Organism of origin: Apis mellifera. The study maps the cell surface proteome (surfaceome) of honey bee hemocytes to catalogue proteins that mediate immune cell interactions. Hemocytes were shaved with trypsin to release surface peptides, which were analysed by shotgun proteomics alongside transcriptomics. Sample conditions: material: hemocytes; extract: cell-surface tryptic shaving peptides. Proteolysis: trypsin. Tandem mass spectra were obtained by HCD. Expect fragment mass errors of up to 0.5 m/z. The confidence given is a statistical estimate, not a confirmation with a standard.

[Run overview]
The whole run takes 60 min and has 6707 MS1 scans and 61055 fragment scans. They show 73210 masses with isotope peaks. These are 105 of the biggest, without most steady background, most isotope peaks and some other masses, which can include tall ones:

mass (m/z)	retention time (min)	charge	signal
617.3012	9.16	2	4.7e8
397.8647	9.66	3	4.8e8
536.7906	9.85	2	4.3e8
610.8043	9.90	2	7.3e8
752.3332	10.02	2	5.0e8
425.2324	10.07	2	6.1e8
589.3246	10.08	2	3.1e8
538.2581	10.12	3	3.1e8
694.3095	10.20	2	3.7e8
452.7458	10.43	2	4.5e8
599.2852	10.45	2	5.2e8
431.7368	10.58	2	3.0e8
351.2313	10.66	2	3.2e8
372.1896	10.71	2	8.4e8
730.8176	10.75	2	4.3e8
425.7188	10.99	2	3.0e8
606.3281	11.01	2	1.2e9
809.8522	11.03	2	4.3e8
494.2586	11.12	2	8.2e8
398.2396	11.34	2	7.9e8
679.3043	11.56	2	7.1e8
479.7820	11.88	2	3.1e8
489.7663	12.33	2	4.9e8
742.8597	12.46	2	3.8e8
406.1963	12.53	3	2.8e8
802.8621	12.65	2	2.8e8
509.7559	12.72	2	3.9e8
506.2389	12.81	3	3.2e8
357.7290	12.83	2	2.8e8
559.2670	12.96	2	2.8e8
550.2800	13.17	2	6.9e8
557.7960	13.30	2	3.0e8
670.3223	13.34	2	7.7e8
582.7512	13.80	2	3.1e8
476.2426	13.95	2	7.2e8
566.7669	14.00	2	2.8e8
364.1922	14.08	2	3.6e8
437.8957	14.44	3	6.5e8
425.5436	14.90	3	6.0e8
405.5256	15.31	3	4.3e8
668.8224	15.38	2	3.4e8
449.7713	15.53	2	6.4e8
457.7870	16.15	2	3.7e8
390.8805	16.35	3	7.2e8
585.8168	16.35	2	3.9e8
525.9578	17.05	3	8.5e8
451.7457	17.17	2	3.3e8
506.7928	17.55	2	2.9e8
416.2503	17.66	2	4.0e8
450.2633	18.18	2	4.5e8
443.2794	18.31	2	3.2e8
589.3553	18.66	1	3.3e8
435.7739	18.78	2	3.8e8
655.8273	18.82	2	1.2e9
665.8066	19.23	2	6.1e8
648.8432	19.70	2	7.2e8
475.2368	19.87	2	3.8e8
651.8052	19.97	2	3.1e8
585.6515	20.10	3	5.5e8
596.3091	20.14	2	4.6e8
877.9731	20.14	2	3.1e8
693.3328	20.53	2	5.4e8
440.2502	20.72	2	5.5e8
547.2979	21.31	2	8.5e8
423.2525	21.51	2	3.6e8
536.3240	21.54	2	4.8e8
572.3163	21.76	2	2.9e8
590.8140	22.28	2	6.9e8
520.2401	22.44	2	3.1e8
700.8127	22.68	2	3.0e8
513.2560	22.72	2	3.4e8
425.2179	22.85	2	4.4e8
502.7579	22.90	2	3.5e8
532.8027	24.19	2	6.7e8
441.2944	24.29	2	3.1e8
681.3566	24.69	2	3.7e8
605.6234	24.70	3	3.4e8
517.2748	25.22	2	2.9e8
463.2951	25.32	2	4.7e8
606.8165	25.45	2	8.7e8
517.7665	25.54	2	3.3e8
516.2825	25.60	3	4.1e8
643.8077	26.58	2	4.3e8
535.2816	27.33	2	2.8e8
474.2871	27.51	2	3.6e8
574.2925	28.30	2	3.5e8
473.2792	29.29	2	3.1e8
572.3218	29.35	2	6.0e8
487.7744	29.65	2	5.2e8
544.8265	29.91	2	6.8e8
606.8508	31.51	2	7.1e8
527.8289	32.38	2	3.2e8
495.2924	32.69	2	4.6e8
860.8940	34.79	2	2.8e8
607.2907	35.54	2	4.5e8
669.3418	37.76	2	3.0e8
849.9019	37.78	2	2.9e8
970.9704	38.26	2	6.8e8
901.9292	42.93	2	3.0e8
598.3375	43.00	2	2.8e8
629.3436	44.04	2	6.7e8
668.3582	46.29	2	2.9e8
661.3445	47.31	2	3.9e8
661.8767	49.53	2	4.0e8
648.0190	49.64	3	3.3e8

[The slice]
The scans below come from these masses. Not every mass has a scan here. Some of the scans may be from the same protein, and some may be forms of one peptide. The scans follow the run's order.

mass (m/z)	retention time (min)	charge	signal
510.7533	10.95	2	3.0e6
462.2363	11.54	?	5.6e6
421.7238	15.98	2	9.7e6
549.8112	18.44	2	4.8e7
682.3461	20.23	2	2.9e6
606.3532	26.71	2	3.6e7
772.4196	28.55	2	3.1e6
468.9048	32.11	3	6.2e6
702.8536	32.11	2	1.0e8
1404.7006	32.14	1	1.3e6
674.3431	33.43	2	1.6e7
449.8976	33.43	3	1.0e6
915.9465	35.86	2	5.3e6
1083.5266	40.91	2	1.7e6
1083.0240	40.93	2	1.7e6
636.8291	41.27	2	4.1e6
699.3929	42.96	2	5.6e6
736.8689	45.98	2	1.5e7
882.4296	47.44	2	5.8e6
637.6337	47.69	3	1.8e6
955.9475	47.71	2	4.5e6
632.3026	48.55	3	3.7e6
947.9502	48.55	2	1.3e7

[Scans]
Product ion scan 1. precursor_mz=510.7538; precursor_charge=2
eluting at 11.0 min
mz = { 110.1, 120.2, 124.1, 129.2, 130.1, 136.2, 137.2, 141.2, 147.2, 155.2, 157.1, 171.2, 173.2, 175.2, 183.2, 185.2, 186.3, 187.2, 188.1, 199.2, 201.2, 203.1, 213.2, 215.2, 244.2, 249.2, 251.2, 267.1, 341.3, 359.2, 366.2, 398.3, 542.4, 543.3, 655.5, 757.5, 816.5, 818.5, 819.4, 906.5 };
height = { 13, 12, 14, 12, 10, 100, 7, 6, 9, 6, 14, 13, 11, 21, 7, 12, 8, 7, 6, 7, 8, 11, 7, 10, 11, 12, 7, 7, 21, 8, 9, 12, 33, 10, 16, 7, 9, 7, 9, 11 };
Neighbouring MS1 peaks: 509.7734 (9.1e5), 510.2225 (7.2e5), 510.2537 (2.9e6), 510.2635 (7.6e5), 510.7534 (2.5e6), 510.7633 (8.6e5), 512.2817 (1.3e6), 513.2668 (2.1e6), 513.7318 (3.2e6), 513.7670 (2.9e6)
Potential peptides:
  SDYIGSGPPK [99%]
From: Protein D2 isoform X1 (408516, A0A7M7IWK8)
Peak assignments: {"136.2": "imm. Y", "542.4": "y6", "175.2": "a2", "341.3": "y3", "655.5": "y7", "185.2": "b2-H2O", "398.3": "y4", "129.2": "y1-H2O", "244.2": "y2", "203.1": "b2", "543.3": "y6 M+1", "147.2": "y1", "366.2": "b3", "818.5": "y8"}

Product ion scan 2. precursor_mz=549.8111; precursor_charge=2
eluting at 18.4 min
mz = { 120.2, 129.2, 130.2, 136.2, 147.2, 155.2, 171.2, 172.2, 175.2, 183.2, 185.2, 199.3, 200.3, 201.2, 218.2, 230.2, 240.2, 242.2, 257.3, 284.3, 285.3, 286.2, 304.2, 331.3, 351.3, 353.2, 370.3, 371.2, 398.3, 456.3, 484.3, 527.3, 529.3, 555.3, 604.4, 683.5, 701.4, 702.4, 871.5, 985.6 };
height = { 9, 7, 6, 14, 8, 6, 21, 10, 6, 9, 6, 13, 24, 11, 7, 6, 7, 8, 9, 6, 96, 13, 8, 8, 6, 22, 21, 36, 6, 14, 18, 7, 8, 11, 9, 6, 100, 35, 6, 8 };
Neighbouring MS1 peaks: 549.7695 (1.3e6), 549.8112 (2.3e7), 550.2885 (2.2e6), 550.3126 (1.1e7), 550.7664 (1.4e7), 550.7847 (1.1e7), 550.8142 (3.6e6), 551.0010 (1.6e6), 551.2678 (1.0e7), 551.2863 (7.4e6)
Potential peptides:
  IGNIPGSEIAK [99%]
From: Protein D2 isoform X1 (408516, A0A7M7IWK8)
Peak assignments: {"701.4": "y7", "285.3": "b3", "702.4": "y7 M+1", "200.3": "y2-H2O", "370.3": "a4", "171.2": "b2", "257.3": "a3", "604.4": "y6", "147.2": "y1", "331.3": "y3", "985.6": "y10", "529.3": "y5-H2O", "129.2": "y1-H2O", "218.2": "y2", "683.5": "y7-H2O", "398.3": "b4", "351.3": "y7++"}

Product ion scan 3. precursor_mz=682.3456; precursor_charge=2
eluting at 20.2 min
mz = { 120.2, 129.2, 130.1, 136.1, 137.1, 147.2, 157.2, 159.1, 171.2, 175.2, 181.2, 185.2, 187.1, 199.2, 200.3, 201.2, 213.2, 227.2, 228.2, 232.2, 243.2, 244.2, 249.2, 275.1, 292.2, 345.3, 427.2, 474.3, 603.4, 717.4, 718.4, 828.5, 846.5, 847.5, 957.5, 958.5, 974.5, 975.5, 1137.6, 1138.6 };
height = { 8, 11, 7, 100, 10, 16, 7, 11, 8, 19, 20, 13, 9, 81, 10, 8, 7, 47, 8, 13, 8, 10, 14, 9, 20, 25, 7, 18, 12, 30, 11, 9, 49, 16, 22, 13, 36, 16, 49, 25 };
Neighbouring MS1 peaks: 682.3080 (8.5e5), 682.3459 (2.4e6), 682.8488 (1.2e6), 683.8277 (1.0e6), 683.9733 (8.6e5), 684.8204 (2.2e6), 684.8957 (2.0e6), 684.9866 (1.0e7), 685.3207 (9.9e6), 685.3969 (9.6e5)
Potential peptides:
  LLYQENEELGR [99%]
From: Pre-mRNA-splicing regulator WTAP isoform X1 (552833, A0A7M7GTK8)
Peak assignments: {"136.1": "imm. Y", "199.2": "a2", "846.5": "y7", "1137.6": "y9", "227.2": "b2", "974.5": "y8", "717.4": "y6", "1138.6": "y9 M+1", "345.3": "y3", "957.5": "y8-NH3", "175.2": "y1", "474.3": "y4", "847.5": "y7 M+1", "975.5": "y8 M+1", "958.5": "y8-NH3 M+1", "232.2": "y2", "603.4": "y5", "718.4": "y6 M+1", "828.5": "y7-H2O", "157.2": "y1-H2O"}

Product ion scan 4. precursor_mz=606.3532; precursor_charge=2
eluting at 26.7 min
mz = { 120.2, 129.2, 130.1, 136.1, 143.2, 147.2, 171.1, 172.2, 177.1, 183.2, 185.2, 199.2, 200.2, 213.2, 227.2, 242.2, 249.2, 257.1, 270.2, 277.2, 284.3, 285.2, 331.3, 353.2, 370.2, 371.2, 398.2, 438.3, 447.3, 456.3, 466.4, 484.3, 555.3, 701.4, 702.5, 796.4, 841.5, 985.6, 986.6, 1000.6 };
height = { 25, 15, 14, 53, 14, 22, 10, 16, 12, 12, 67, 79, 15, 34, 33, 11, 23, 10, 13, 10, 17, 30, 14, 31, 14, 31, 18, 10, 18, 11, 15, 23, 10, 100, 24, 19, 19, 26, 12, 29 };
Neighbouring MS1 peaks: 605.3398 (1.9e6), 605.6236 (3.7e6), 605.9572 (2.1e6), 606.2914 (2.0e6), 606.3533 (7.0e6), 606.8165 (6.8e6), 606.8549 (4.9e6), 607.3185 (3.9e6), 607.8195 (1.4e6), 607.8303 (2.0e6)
Compared with scan 2, the neutral mass is about 113.08 Da heavier. Shared peaks include scan 2's y1, y3, y7 and y10. Moved by the same mass: that scan's b2 to 284.3 (b3 here), b3 to 398.2 (b4 here).
Potential peptides:
  LIGNIPGSEIAK [99%]
From: Protein D2 isoform X1 (408516, A0A7M7IWK8)
Peak assignments: {"701.4": "y7", "199.2": "a2", "227.2": "b2", "985.6": "y10", "702.5": "y7 M+1", "147.2": "y1", "398.2": "b4", "284.3": "b3", "129.2": "y1-H2O", "331.3": "y3", "986.6": "y10 M+1"}

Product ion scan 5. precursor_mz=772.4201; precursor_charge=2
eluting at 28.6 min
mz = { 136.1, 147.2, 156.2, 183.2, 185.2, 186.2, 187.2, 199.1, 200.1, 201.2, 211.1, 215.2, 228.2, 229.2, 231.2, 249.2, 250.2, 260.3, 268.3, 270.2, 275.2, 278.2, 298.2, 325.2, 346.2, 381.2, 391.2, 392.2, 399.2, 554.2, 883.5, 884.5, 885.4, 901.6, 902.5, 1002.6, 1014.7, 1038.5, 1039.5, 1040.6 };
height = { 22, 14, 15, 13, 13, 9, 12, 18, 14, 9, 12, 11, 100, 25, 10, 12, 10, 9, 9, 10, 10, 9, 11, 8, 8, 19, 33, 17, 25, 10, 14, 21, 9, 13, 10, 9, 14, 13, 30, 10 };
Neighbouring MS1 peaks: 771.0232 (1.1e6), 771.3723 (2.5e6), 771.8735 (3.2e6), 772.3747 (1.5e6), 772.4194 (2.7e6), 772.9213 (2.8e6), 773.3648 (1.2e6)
Potential peptides:
  ESVTLLQQENAALK [90%]
From: Pre-mRNA-splicing regulator WTAP isoform X1 (552833, A0A7M7GTK8)
Peak assignments: {"399.2": "b4-H2O", "884.5": "y8-NH3", "199.1": "b2-H2O", "1014.7": "y9", "147.2": "y1", "883.5": "y8-H2O", "901.6": "y8", "298.2": "b3-H2O", "260.3": "y2", "885.4": "y8-NH3 M+1"}

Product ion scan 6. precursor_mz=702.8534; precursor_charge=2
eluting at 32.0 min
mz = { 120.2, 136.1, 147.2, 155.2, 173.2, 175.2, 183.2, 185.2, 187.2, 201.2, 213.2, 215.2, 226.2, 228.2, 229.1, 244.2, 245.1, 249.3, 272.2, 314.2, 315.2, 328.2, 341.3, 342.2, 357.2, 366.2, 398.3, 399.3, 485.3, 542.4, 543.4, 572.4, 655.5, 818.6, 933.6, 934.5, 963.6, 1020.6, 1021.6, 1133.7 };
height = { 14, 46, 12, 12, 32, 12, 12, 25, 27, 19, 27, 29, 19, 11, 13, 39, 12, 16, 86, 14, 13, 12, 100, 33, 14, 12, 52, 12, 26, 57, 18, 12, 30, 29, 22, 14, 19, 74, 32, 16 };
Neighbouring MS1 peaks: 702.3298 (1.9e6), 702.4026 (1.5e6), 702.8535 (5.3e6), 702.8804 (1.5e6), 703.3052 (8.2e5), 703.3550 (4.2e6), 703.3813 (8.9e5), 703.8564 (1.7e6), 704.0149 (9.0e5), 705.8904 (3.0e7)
Against scan 1, the neutral mass is about 384.20 Da heavier. Shared peaks include that scan's y1, y3, y4, y6, y7 and y8.
Potential peptides:
  GDVLSDYIGSGPPK [99%]
From: Protein D2 isoform X1 (408516, A0A7M7IWK8)
Peak assignments: {"341.3": "y3", "272.2": "b3", "1020.6": "y10", "542.4": "y6", "398.3": "y4", "136.1": "imm. Y", "244.2": "y2 or a3", "1021.6": "y10 M+1", "173.2": "b2", "655.5": "y7", "818.6": "y8", "485.3": "y5", "933.6": "y9", "226.2": "y2-H2O", "543.4": "y6 M+1", "1133.7": "y11", "357.2": "a4", "934.5": "y9 M+1", "399.3": "y4 M+1", "155.2": "b2-H2O", "147.2": "y1"}

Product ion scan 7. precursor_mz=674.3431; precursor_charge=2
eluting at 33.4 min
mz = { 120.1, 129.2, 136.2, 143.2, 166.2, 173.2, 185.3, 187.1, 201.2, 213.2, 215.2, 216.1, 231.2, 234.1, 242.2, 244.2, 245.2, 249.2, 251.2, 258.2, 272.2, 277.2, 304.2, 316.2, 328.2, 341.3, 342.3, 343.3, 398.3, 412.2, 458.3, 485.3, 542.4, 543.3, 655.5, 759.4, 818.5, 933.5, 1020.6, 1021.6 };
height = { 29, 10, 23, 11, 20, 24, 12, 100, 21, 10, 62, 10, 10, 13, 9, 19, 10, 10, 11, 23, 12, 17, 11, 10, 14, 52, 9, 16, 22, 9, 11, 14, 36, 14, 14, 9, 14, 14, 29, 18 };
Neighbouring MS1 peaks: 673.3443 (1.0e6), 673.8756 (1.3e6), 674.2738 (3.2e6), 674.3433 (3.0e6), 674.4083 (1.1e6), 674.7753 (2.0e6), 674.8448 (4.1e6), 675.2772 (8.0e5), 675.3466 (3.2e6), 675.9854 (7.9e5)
Against scan 6, this peptide measures about 57.02 Da lighter. Shared peaks include that scan's y3, y4, y5, y6, y7, y8, y9 and y10. Moved by the same mass: scan 6's b3 to 215.2 (b2 here).
Potential peptides:
  DVLSDYIGSGPPK [99%]
From: Protein D2 isoform X1 (408516, A0A7M7IWK8)
Peak assignments: {"187.1": "a2", "215.2": "b2", "341.3": "y3", "542.4": "y6", "1020.6": "y10", "136.2": "imm. Y", "398.3": "y4", "244.2": "y2", "1021.6": "y10 M+1", "485.3": "y5", "933.5": "y9", "818.5": "y8", "655.5": "y7", "328.2": "b3", "543.3": "y6 M+1", "129.2": "y1-H2O"}

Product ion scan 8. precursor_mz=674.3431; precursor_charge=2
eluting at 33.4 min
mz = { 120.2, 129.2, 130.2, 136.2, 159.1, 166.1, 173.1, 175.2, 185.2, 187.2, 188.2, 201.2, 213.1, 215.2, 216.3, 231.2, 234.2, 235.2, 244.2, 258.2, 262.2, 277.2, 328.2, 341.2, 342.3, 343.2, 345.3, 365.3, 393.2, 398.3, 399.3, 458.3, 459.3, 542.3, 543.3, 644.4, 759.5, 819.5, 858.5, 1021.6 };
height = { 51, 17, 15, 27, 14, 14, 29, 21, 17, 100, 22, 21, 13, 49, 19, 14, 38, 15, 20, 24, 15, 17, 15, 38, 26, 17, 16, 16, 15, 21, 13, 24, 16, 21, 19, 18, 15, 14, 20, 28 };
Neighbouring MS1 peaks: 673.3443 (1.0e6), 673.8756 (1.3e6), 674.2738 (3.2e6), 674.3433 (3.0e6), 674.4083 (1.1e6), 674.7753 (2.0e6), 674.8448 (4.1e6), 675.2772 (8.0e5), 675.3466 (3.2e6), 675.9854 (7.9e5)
The same precursor as scan 7 and at about the same time. Shared peaks include that scan's b2, b3, y2, y3, y4 and y6.
Potential peptides:
  DVLSDYIGSGPPK [99%]
From: Protein D2 isoform X1 (408516, A0A7M7IWK8)
Peak assignments: {"187.2": "a2", "215.2": "b2", "341.2": "y3", "136.2": "imm. Y", "398.3": "y4", "542.3": "y6", "244.2": "y2", "129.2": "y1-H2O", "328.2": "b3"}

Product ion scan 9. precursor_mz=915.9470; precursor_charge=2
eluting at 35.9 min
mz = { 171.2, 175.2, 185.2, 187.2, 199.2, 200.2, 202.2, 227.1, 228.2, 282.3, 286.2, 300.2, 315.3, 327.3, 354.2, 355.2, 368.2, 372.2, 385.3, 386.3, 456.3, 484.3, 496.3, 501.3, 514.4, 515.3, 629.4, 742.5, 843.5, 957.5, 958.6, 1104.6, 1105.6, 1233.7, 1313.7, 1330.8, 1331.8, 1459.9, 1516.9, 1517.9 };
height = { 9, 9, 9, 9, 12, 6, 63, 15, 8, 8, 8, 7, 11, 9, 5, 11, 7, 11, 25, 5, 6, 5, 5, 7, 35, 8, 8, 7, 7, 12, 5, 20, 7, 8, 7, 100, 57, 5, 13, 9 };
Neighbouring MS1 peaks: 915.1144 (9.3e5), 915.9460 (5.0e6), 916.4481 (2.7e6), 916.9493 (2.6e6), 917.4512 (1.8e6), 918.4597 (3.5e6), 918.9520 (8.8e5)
Potential peptides:
  SNLGEPEFNTLDEPIR [99%]
From: Protein YIPF (413898, A0A7M7IIH8)
Peak assignments: {"1330.8": "y11", "202.2": "b2", "1331.8": "y11 M+1", "514.4": "y4", "385.3": "y3", "1104.6": "y9", "1516.9": "y13", "957.5": "y8", "355.2": "b4-NH3", "315.3": "b3", "372.2": "b4", "175.2": "y1", "1517.9": "y13 M+1", "185.2": "b2-NH3", "629.4": "y5", "1233.7": "y10", "515.3": "y4 M+1", "843.5": "y7", "1105.6": "y9 M+1", "368.2": "y3-NH3", "742.5": "y6", "501.3": "b5", "1313.7": "y11-NH3", "496.3": "y4-H2O", "386.3": "y3 M+1", "484.3": "b5-NH3", "1459.9": "y12", "354.2": "b4-H2O", "958.6": "y8 M+1"}

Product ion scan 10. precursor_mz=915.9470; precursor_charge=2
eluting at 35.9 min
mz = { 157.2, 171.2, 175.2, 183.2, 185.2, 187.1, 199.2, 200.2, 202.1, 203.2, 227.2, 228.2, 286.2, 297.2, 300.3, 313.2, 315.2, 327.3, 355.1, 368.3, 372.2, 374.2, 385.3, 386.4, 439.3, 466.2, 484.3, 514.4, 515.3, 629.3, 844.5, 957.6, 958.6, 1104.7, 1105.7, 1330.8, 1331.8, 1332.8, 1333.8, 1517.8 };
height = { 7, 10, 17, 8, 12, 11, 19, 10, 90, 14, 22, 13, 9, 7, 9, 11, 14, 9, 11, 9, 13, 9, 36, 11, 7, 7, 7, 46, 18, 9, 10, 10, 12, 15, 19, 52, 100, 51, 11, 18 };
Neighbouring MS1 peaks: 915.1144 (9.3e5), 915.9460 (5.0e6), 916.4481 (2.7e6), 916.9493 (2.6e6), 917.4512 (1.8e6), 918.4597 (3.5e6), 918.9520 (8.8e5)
Same precursor as scan 9 and at about the same time. The peaks in common include scan 9's b4, y1, y3, y4, y5, y8, y9 and y11.
Potential peptides:
  SNLGEPEFNTLDEPIR [99%]
From: Protein YIPF (413898, A0A7M7IIH8)
Peak assignments: {"202.1": "b2", "1330.8": "y11", "514.4": "y4", "385.3": "y3", "515.3": "y4 M+1", "175.2": "y1", "1104.7": "y9", "315.2": "b3", "372.2": "b4", "185.2": "b2-NH3", "386.4": "y3 M+1", "355.1": "b4-NH3", "957.6": "y8", "629.3": "y5", "368.3": "y3-NH3", "157.2": "y1-H2O", "484.3": "b5-NH3", "297.2": "b3-H2O"}

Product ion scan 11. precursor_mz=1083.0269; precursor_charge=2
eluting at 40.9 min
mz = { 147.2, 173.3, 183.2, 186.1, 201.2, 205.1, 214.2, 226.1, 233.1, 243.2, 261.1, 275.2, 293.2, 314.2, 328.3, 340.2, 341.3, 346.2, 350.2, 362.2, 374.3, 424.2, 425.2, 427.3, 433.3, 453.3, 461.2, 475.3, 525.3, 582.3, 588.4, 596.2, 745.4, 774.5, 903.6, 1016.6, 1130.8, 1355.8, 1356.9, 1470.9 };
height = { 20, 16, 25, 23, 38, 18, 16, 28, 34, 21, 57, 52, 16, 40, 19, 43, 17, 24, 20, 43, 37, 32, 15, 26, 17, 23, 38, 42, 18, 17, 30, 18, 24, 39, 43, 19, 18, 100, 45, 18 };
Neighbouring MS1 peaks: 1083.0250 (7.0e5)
Potential peptides:
  VTMEYADPQNIEGELTVGAK [99%]
From: Protein YIPF (413898, A0A7M7IIH8)
Peak assignments: {"1355.8": "y13", "275.2": "y3", "1356.9": "y13 M+1", "903.6": "y9", "475.3": "y5", "314.2": "b3-H2O", "774.5": "y8", "201.2": "b2", "461.2": "b4", "374.3": "y4", "588.4": "y6", "183.2": "b2-H2O", "147.2": "y1", "1016.6": "y10", "1470.9": "y14", "596.2": "a5", "1130.8": "y11", "433.3": "a4", "173.3": "a2"}

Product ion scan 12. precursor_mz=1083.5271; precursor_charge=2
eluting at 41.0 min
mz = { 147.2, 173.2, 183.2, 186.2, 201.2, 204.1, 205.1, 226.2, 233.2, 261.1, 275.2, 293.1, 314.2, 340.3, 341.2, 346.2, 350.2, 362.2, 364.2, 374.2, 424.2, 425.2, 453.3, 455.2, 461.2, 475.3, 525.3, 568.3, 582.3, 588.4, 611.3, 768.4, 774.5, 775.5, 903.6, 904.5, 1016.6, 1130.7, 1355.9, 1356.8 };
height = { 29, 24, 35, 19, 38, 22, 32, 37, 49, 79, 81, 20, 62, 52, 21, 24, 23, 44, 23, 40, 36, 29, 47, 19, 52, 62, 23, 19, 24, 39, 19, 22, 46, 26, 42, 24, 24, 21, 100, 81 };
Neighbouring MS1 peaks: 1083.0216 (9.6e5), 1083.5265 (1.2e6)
Potential peptides:
  VTMEYADPQNIEGELTVGAK selected as M+1 [99%]
From: Protein YIPF (413898, A0A7M7IIH8)
Peak assignments: {"1355.9": "y13", "275.2": "y3", "1356.8": "y13 M+1", "314.2": "b3-H2O", "475.3": "y5", "461.2": "b4", "774.5": "y8", "903.6": "y9", "374.2": "y4", "588.4": "y6", "201.2": "b2", "183.2": "b2-H2O", "147.2": "y1", "775.5": "y8 M+1", "904.5": "y9 M+1", "1016.6": "y10", "173.2": "a2", "1130.7": "y11"}

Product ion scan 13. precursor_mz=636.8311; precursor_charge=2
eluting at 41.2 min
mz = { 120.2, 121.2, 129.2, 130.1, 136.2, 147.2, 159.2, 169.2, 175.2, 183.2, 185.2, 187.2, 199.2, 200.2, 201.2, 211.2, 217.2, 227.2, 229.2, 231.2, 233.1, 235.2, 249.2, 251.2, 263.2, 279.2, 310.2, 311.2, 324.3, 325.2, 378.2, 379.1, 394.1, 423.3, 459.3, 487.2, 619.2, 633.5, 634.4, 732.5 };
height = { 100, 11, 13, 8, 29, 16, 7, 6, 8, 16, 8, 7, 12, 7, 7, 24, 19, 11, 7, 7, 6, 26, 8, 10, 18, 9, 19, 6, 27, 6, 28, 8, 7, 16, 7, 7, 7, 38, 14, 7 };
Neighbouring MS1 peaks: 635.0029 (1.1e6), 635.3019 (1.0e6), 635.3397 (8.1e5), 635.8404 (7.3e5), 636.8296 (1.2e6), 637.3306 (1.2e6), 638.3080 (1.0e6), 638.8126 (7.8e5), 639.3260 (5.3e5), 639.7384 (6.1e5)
Potential peptides:
  FDDYVPLLYK [99%]
From: Protein D2 isoform X1 (408516, A0A7M7IWK8)
Peak assignments: {"633.5": "y5", "136.2": "imm. Y", "378.2": "b3", "235.2": "a2", "310.2": "y2", "263.2": "b2", "147.2": "y1", "423.3": "y3", "634.4": "y5 M+1", "129.2": "y1-H2O", "379.1": "b3 M+1", "732.5": "y6"}

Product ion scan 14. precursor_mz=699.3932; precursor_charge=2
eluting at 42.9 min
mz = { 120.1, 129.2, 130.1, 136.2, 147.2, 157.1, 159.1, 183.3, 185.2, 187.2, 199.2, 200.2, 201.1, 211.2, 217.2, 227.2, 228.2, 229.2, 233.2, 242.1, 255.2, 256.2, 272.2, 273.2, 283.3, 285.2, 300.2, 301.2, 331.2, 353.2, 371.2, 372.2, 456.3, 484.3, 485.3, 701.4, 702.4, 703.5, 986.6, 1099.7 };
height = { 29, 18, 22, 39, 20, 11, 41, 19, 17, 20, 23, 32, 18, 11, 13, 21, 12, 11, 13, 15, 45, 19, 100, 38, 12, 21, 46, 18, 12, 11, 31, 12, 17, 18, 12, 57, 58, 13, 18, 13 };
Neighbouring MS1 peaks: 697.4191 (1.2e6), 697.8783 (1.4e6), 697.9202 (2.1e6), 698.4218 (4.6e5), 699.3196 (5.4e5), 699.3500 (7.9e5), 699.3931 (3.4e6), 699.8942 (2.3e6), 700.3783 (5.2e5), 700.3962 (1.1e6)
Relative to scan 4, the neutral mass is about 186.08 Da heavier. Shared peaks include that scan's y1, y3 and y7.
Potential peptides:
  WLIGNIPGSEIAK [90%]
From: Protein D2 isoform X1 (408516, A0A7M7IWK8)
Peak assignments: {"272.2": "a2", "701.4": "y7", "300.2": "b2", "200.2": "y2-H2O", "130.1": "y1-NH3", "147.2": "y1", "129.2": "y1-H2O", "331.2": "y3"}

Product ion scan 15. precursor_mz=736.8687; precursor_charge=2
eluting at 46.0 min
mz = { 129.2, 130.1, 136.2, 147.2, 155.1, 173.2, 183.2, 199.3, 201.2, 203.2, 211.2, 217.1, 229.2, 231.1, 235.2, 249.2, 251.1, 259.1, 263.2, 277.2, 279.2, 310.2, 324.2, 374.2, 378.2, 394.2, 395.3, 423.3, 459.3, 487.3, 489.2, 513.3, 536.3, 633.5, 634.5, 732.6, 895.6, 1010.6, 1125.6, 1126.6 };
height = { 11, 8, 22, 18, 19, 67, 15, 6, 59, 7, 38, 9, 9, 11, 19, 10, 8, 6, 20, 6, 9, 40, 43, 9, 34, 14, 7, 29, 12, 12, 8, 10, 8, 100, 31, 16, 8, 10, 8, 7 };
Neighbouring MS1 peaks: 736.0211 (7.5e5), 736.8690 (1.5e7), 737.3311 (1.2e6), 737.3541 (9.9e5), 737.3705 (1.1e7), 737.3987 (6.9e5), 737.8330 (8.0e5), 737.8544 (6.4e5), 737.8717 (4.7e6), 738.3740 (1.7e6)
Against scan 13, this peptide measures about 200.08 Da heavier. Recurring here: scan 13's y1, y2, y3, y5 and y6.
Potential peptides:
  AEFDDYVPLLYK [99%]
From: Protein D2 isoform X1 (408516, A0A7M7IWK8)
Peak assignments: {"633.5": "y5", "173.2": "a2", "201.2": "b2", "310.2": "y2", "634.5": "y5 M+1", "423.3": "y3", "136.2": "imm. Y", "147.2": "y1", "732.6": "y6", "183.2": "b2-H2O", "129.2": "y1-H2O", "1010.6": "y8", "1125.6": "y9", "536.3": "y4", "895.6": "y7", "1126.6": "y9 M+1"}

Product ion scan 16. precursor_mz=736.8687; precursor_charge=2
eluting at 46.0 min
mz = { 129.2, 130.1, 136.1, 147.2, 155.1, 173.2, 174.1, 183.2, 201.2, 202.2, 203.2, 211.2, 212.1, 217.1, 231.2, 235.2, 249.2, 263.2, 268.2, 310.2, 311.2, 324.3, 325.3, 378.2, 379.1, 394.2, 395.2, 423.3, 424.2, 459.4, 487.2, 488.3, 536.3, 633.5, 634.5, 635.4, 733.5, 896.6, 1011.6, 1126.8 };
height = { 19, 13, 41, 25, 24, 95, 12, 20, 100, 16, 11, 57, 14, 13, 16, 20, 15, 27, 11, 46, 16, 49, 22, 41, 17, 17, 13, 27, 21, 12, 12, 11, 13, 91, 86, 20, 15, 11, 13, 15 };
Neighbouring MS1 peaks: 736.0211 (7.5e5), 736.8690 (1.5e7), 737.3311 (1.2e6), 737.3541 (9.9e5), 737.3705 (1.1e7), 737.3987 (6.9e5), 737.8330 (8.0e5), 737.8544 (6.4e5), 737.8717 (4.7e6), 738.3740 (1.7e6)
Same precursor as scan 15 and at about the same time. Shared peaks include scan 15's b2, y1, y2, y3, y4 and y5.
Potential peptides:
  AEFDDYVPLLYK [99%]
From: Protein D2 isoform X1 (408516, A0A7M7IWK8)
Peak assignments: {"201.2": "b2", "173.2": "a2", "633.5": "y5", "310.2": "y2", "136.1": "imm. Y", "423.3": "y3", "147.2": "y1", "183.2": "b2-H2O", "129.2": "y1-H2O", "536.3": "y4"}

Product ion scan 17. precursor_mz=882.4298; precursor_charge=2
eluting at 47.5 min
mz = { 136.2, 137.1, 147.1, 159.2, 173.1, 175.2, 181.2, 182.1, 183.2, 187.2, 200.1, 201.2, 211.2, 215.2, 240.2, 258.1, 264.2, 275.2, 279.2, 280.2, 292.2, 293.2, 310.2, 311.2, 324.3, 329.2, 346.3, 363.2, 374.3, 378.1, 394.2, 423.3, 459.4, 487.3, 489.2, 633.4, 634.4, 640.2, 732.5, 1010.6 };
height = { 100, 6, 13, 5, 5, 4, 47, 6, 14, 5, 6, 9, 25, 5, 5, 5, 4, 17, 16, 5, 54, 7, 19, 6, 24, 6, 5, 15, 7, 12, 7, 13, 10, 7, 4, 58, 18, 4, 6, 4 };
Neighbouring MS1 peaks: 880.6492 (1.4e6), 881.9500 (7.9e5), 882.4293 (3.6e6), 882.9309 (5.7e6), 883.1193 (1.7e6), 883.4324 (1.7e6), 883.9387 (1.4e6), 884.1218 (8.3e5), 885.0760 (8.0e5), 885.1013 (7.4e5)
Relative to scan 15, this peptide measures about 291.12 Da heavier. Shared peaks include that scan's y1, y2, y3, y5, y6 and y8.
Potential peptides:
  YQAEFDDYVPLLYK [99%]
From: Protein D2 isoform X1 (408516, A0A7M7IWK8)
Peak assignments: {"633.4": "y5", "292.2": "b2", "310.2": "y2", "634.4": "y5 M+1", "275.2": "b2-NH3", "363.2": "b3", "423.3": "y3", "147.1": "y1", "732.5": "y6", "346.3": "b3-NH3", "264.2": "a2", "1010.6": "y8"}

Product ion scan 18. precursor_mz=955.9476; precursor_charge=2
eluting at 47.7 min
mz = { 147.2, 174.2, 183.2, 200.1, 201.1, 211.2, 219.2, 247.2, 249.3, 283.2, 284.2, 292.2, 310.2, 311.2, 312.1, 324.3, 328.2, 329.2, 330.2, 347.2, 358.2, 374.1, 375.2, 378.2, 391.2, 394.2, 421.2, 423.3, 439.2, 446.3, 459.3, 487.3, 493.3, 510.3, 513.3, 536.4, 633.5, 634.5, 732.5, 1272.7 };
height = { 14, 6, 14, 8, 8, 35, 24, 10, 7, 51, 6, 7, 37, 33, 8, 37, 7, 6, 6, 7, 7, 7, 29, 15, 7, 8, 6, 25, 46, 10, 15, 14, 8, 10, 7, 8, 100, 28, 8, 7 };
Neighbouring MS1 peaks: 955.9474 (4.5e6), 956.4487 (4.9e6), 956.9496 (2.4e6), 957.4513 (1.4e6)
Compared with scan 17, the neutral mass is about 147.04 Da heavier. Recurring here: scan 17's y1, y2, y3, y5 and y6. Moved by the same mass: scan 17's b2 to 439.2 (b3 here), b3 to 510.3 (b4 here).
Potential peptides:
  M[Oxidation]YQAEFDDYVPLLYK [99%]
From: Protein D2 isoform X1 (408516, A0A7M7IWK8)
Peak assignments: {"633.5": "y5", "283.2": "a2", "439.2": "b3", "310.2": "y2", "634.5": "y5 M+1", "423.3": "y3", "147.2": "y1", "510.3": "b4", "536.4": "y4", "732.5": "y6", "493.3": "b4-NH3", "292.2": "y2-H2O", "1272.7": "y10", "421.2": "b3-H2O"}

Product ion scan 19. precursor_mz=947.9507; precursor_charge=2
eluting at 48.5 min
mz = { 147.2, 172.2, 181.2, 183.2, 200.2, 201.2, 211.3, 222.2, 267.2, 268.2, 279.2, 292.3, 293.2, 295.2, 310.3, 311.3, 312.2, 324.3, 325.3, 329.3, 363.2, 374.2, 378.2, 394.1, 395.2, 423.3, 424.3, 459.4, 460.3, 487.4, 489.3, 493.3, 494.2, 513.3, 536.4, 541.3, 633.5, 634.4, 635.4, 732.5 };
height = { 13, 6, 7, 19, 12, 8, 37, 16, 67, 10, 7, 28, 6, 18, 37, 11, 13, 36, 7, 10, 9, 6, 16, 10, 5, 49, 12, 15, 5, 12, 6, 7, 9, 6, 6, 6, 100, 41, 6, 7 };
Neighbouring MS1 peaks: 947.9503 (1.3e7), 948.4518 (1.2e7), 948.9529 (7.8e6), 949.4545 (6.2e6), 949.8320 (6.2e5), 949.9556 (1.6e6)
Compared with scan 18, the neutral mass is about 15.99 Da lighter. Recurring here: that scan's y1, y2, y4, y5 and y6. Moved by the same mass: scan 18's b4 to 494.2.
Potential peptides:
  MYQAEFDDYVPLLYK [99%]
From: Protein D2 isoform X1 (408516, A0A7M7IWK8)
Peak assignments: {"633.5": "y5", "267.2": "a2", "423.3": "b3 or y3", "634.4": "y5 M+1", "310.3": "y2", "292.3": "y2-H2O", "295.2": "b2", "147.2": "y1", "494.2": "b4", "732.5": "y6", "536.4": "y4"}

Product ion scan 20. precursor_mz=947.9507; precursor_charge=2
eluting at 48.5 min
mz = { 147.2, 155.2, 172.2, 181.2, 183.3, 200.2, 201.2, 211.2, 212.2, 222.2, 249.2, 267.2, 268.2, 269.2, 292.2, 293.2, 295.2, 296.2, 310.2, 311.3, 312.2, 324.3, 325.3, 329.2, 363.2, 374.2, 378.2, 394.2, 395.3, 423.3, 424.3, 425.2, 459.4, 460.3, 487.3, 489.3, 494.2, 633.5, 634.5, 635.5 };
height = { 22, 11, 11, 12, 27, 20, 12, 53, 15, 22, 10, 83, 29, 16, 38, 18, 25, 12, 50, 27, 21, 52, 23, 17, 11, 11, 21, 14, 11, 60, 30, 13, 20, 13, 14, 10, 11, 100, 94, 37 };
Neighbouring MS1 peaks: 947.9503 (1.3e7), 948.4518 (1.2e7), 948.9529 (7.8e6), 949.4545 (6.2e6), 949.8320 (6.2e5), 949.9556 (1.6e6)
The same precursor as scan 19 and at about the same time. Recurring here: that scan's b2, b4, y1, y2 and y5.
Potential peptides:
  MYQAEFDDYVPLLYK [75%]
  something unlisted [25%]
From: Protein D2 isoform X1 (408516, A0A7M7IWK8), if the peptide is right
Peak assignments: {"633.5": "y5", "267.2": "a2", "423.3": "y3", "310.2": "y2", "292.2": "y2-H2O", "295.2": "b2", "147.2": "y1", "494.2": "b4"}

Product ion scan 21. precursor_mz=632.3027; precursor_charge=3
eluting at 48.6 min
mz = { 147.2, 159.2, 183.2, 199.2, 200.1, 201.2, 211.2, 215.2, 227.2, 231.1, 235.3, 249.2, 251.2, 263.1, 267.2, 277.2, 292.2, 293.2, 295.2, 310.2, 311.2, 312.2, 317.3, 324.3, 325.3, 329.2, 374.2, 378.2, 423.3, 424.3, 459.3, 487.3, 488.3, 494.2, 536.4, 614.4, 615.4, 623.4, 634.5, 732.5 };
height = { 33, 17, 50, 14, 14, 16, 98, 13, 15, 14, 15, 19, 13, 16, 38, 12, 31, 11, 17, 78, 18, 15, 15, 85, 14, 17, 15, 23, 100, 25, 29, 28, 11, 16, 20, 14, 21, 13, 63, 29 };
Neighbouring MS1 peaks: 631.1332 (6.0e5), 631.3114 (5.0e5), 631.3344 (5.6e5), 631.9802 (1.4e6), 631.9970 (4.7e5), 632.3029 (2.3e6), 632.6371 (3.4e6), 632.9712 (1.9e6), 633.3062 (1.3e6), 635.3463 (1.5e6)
The same neutral mass as scan 19, in a different charge state and at about the same time. The peaks in common include that scan's b2, b4, y1, y2, y4 and y6.
Potential peptides:
  MYQAEFDDYVPLLYK [99%]
From: Protein D2 isoform X1 (408516, A0A7M7IWK8)
Peak assignments: {"423.3": "y3", "310.2": "y2", "267.2": "a2", "147.2": "y1", "292.2": "y2-H2O", "732.5": "y6", "424.3": "y3 M+1", "536.4": "y4", "295.2": "b2", "494.2": "b4", "317.3": "y5++", "623.4": "b5", "277.2": "b2-H2O"}

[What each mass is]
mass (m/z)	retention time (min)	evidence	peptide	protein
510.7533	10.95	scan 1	SDYIGSGPPK	Protein D2 isoform X1 (A0A7M7IWK8)
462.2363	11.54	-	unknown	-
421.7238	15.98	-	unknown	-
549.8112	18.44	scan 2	IGNIPGSEIAK	Protein D2 isoform X1 (A0A7M7IWK8)
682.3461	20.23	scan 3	LLYQENEELGR	Pre-mRNA-splicing regulator WTAP isoform X1 (A0A7M7GTK8)
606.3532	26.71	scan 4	LIGNIPGSEIAK	Protein D2 isoform X1 (A0A7M7IWK8)
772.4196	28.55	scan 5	ESVTLLQQENAALK	Pre-mRNA-splicing regulator WTAP isoform X1 (A0A7M7GTK8)
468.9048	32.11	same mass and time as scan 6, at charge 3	GDVLSDYIGSGPPK	Protein D2 isoform X1 (A0A7M7IWK8)
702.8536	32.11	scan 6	GDVLSDYIGSGPPK	Protein D2 isoform X1 (A0A7M7IWK8)
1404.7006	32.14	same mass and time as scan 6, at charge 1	GDVLSDYIGSGPPK	Protein D2 isoform X1 (A0A7M7IWK8)
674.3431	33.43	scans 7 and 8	DVLSDYIGSGPPK	Protein D2 isoform X1 (A0A7M7IWK8)
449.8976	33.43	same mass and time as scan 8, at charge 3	DVLSDYIGSGPPK	Protein D2 isoform X1 (A0A7M7IWK8)
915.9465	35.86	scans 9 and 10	SNLGEPEFNTLDEPIR	Protein YIPF (A0A7M7IIH8)
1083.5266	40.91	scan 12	VTMEYADPQNIEGELTVGAK selected as M+1	Protein YIPF (A0A7M7IIH8)
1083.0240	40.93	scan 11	VTMEYADPQNIEGELTVGAK	Protein YIPF (A0A7M7IIH8)
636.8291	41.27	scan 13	FDDYVPLLYK	Protein D2 isoform X1 (A0A7M7IWK8)
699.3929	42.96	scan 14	WLIGNIPGSEIAK	Protein D2 isoform X1 (A0A7M7IWK8)
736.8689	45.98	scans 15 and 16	AEFDDYVPLLYK	Protein D2 isoform X1 (A0A7M7IWK8)
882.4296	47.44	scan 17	YQAEFDDYVPLLYK	Protein D2 isoform X1 (A0A7M7IWK8)
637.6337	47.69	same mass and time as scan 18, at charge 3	M[Oxidation]YQAEFDDYVPLLYK	Protein D2 isoform X1 (A0A7M7IWK8)
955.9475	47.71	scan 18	M[Oxidation]YQAEFDDYVPLLYK	Protein D2 isoform X1 (A0A7M7IWK8)
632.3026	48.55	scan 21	MYQAEFDDYVPLLYK	Protein D2 isoform X1 (A0A7M7IWK8)
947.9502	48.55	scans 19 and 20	MYQAEFDDYVPLLYK	Protein D2 isoform X1 (A0A7M7IWK8)

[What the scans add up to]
- Scans 1, 2, 4, 6, 7, 8, 13, 14, 15, 16, 17, 18, 19 and 21: 10 peptides of Protein D2 isoform X1 (408516, A0A7M7IWK8). These scans cover residues 114-140 and 195-209 of its 213 residues. Scan 20 may belong here too.
- Scans 3 and 5: 2 peptides of Pre-mRNA-splicing regulator WTAP isoform X1 (552833, A0A7M7GTK8). These scans cover residues 190-200 and 261-274 of its 467 residues.
- Scans 9, 10, 11 and 12: 2 peptides of Protein YIPF (413898, A0A7M7IIH8). These scans cover residues 13-32 and 35-50 of its 228 residues.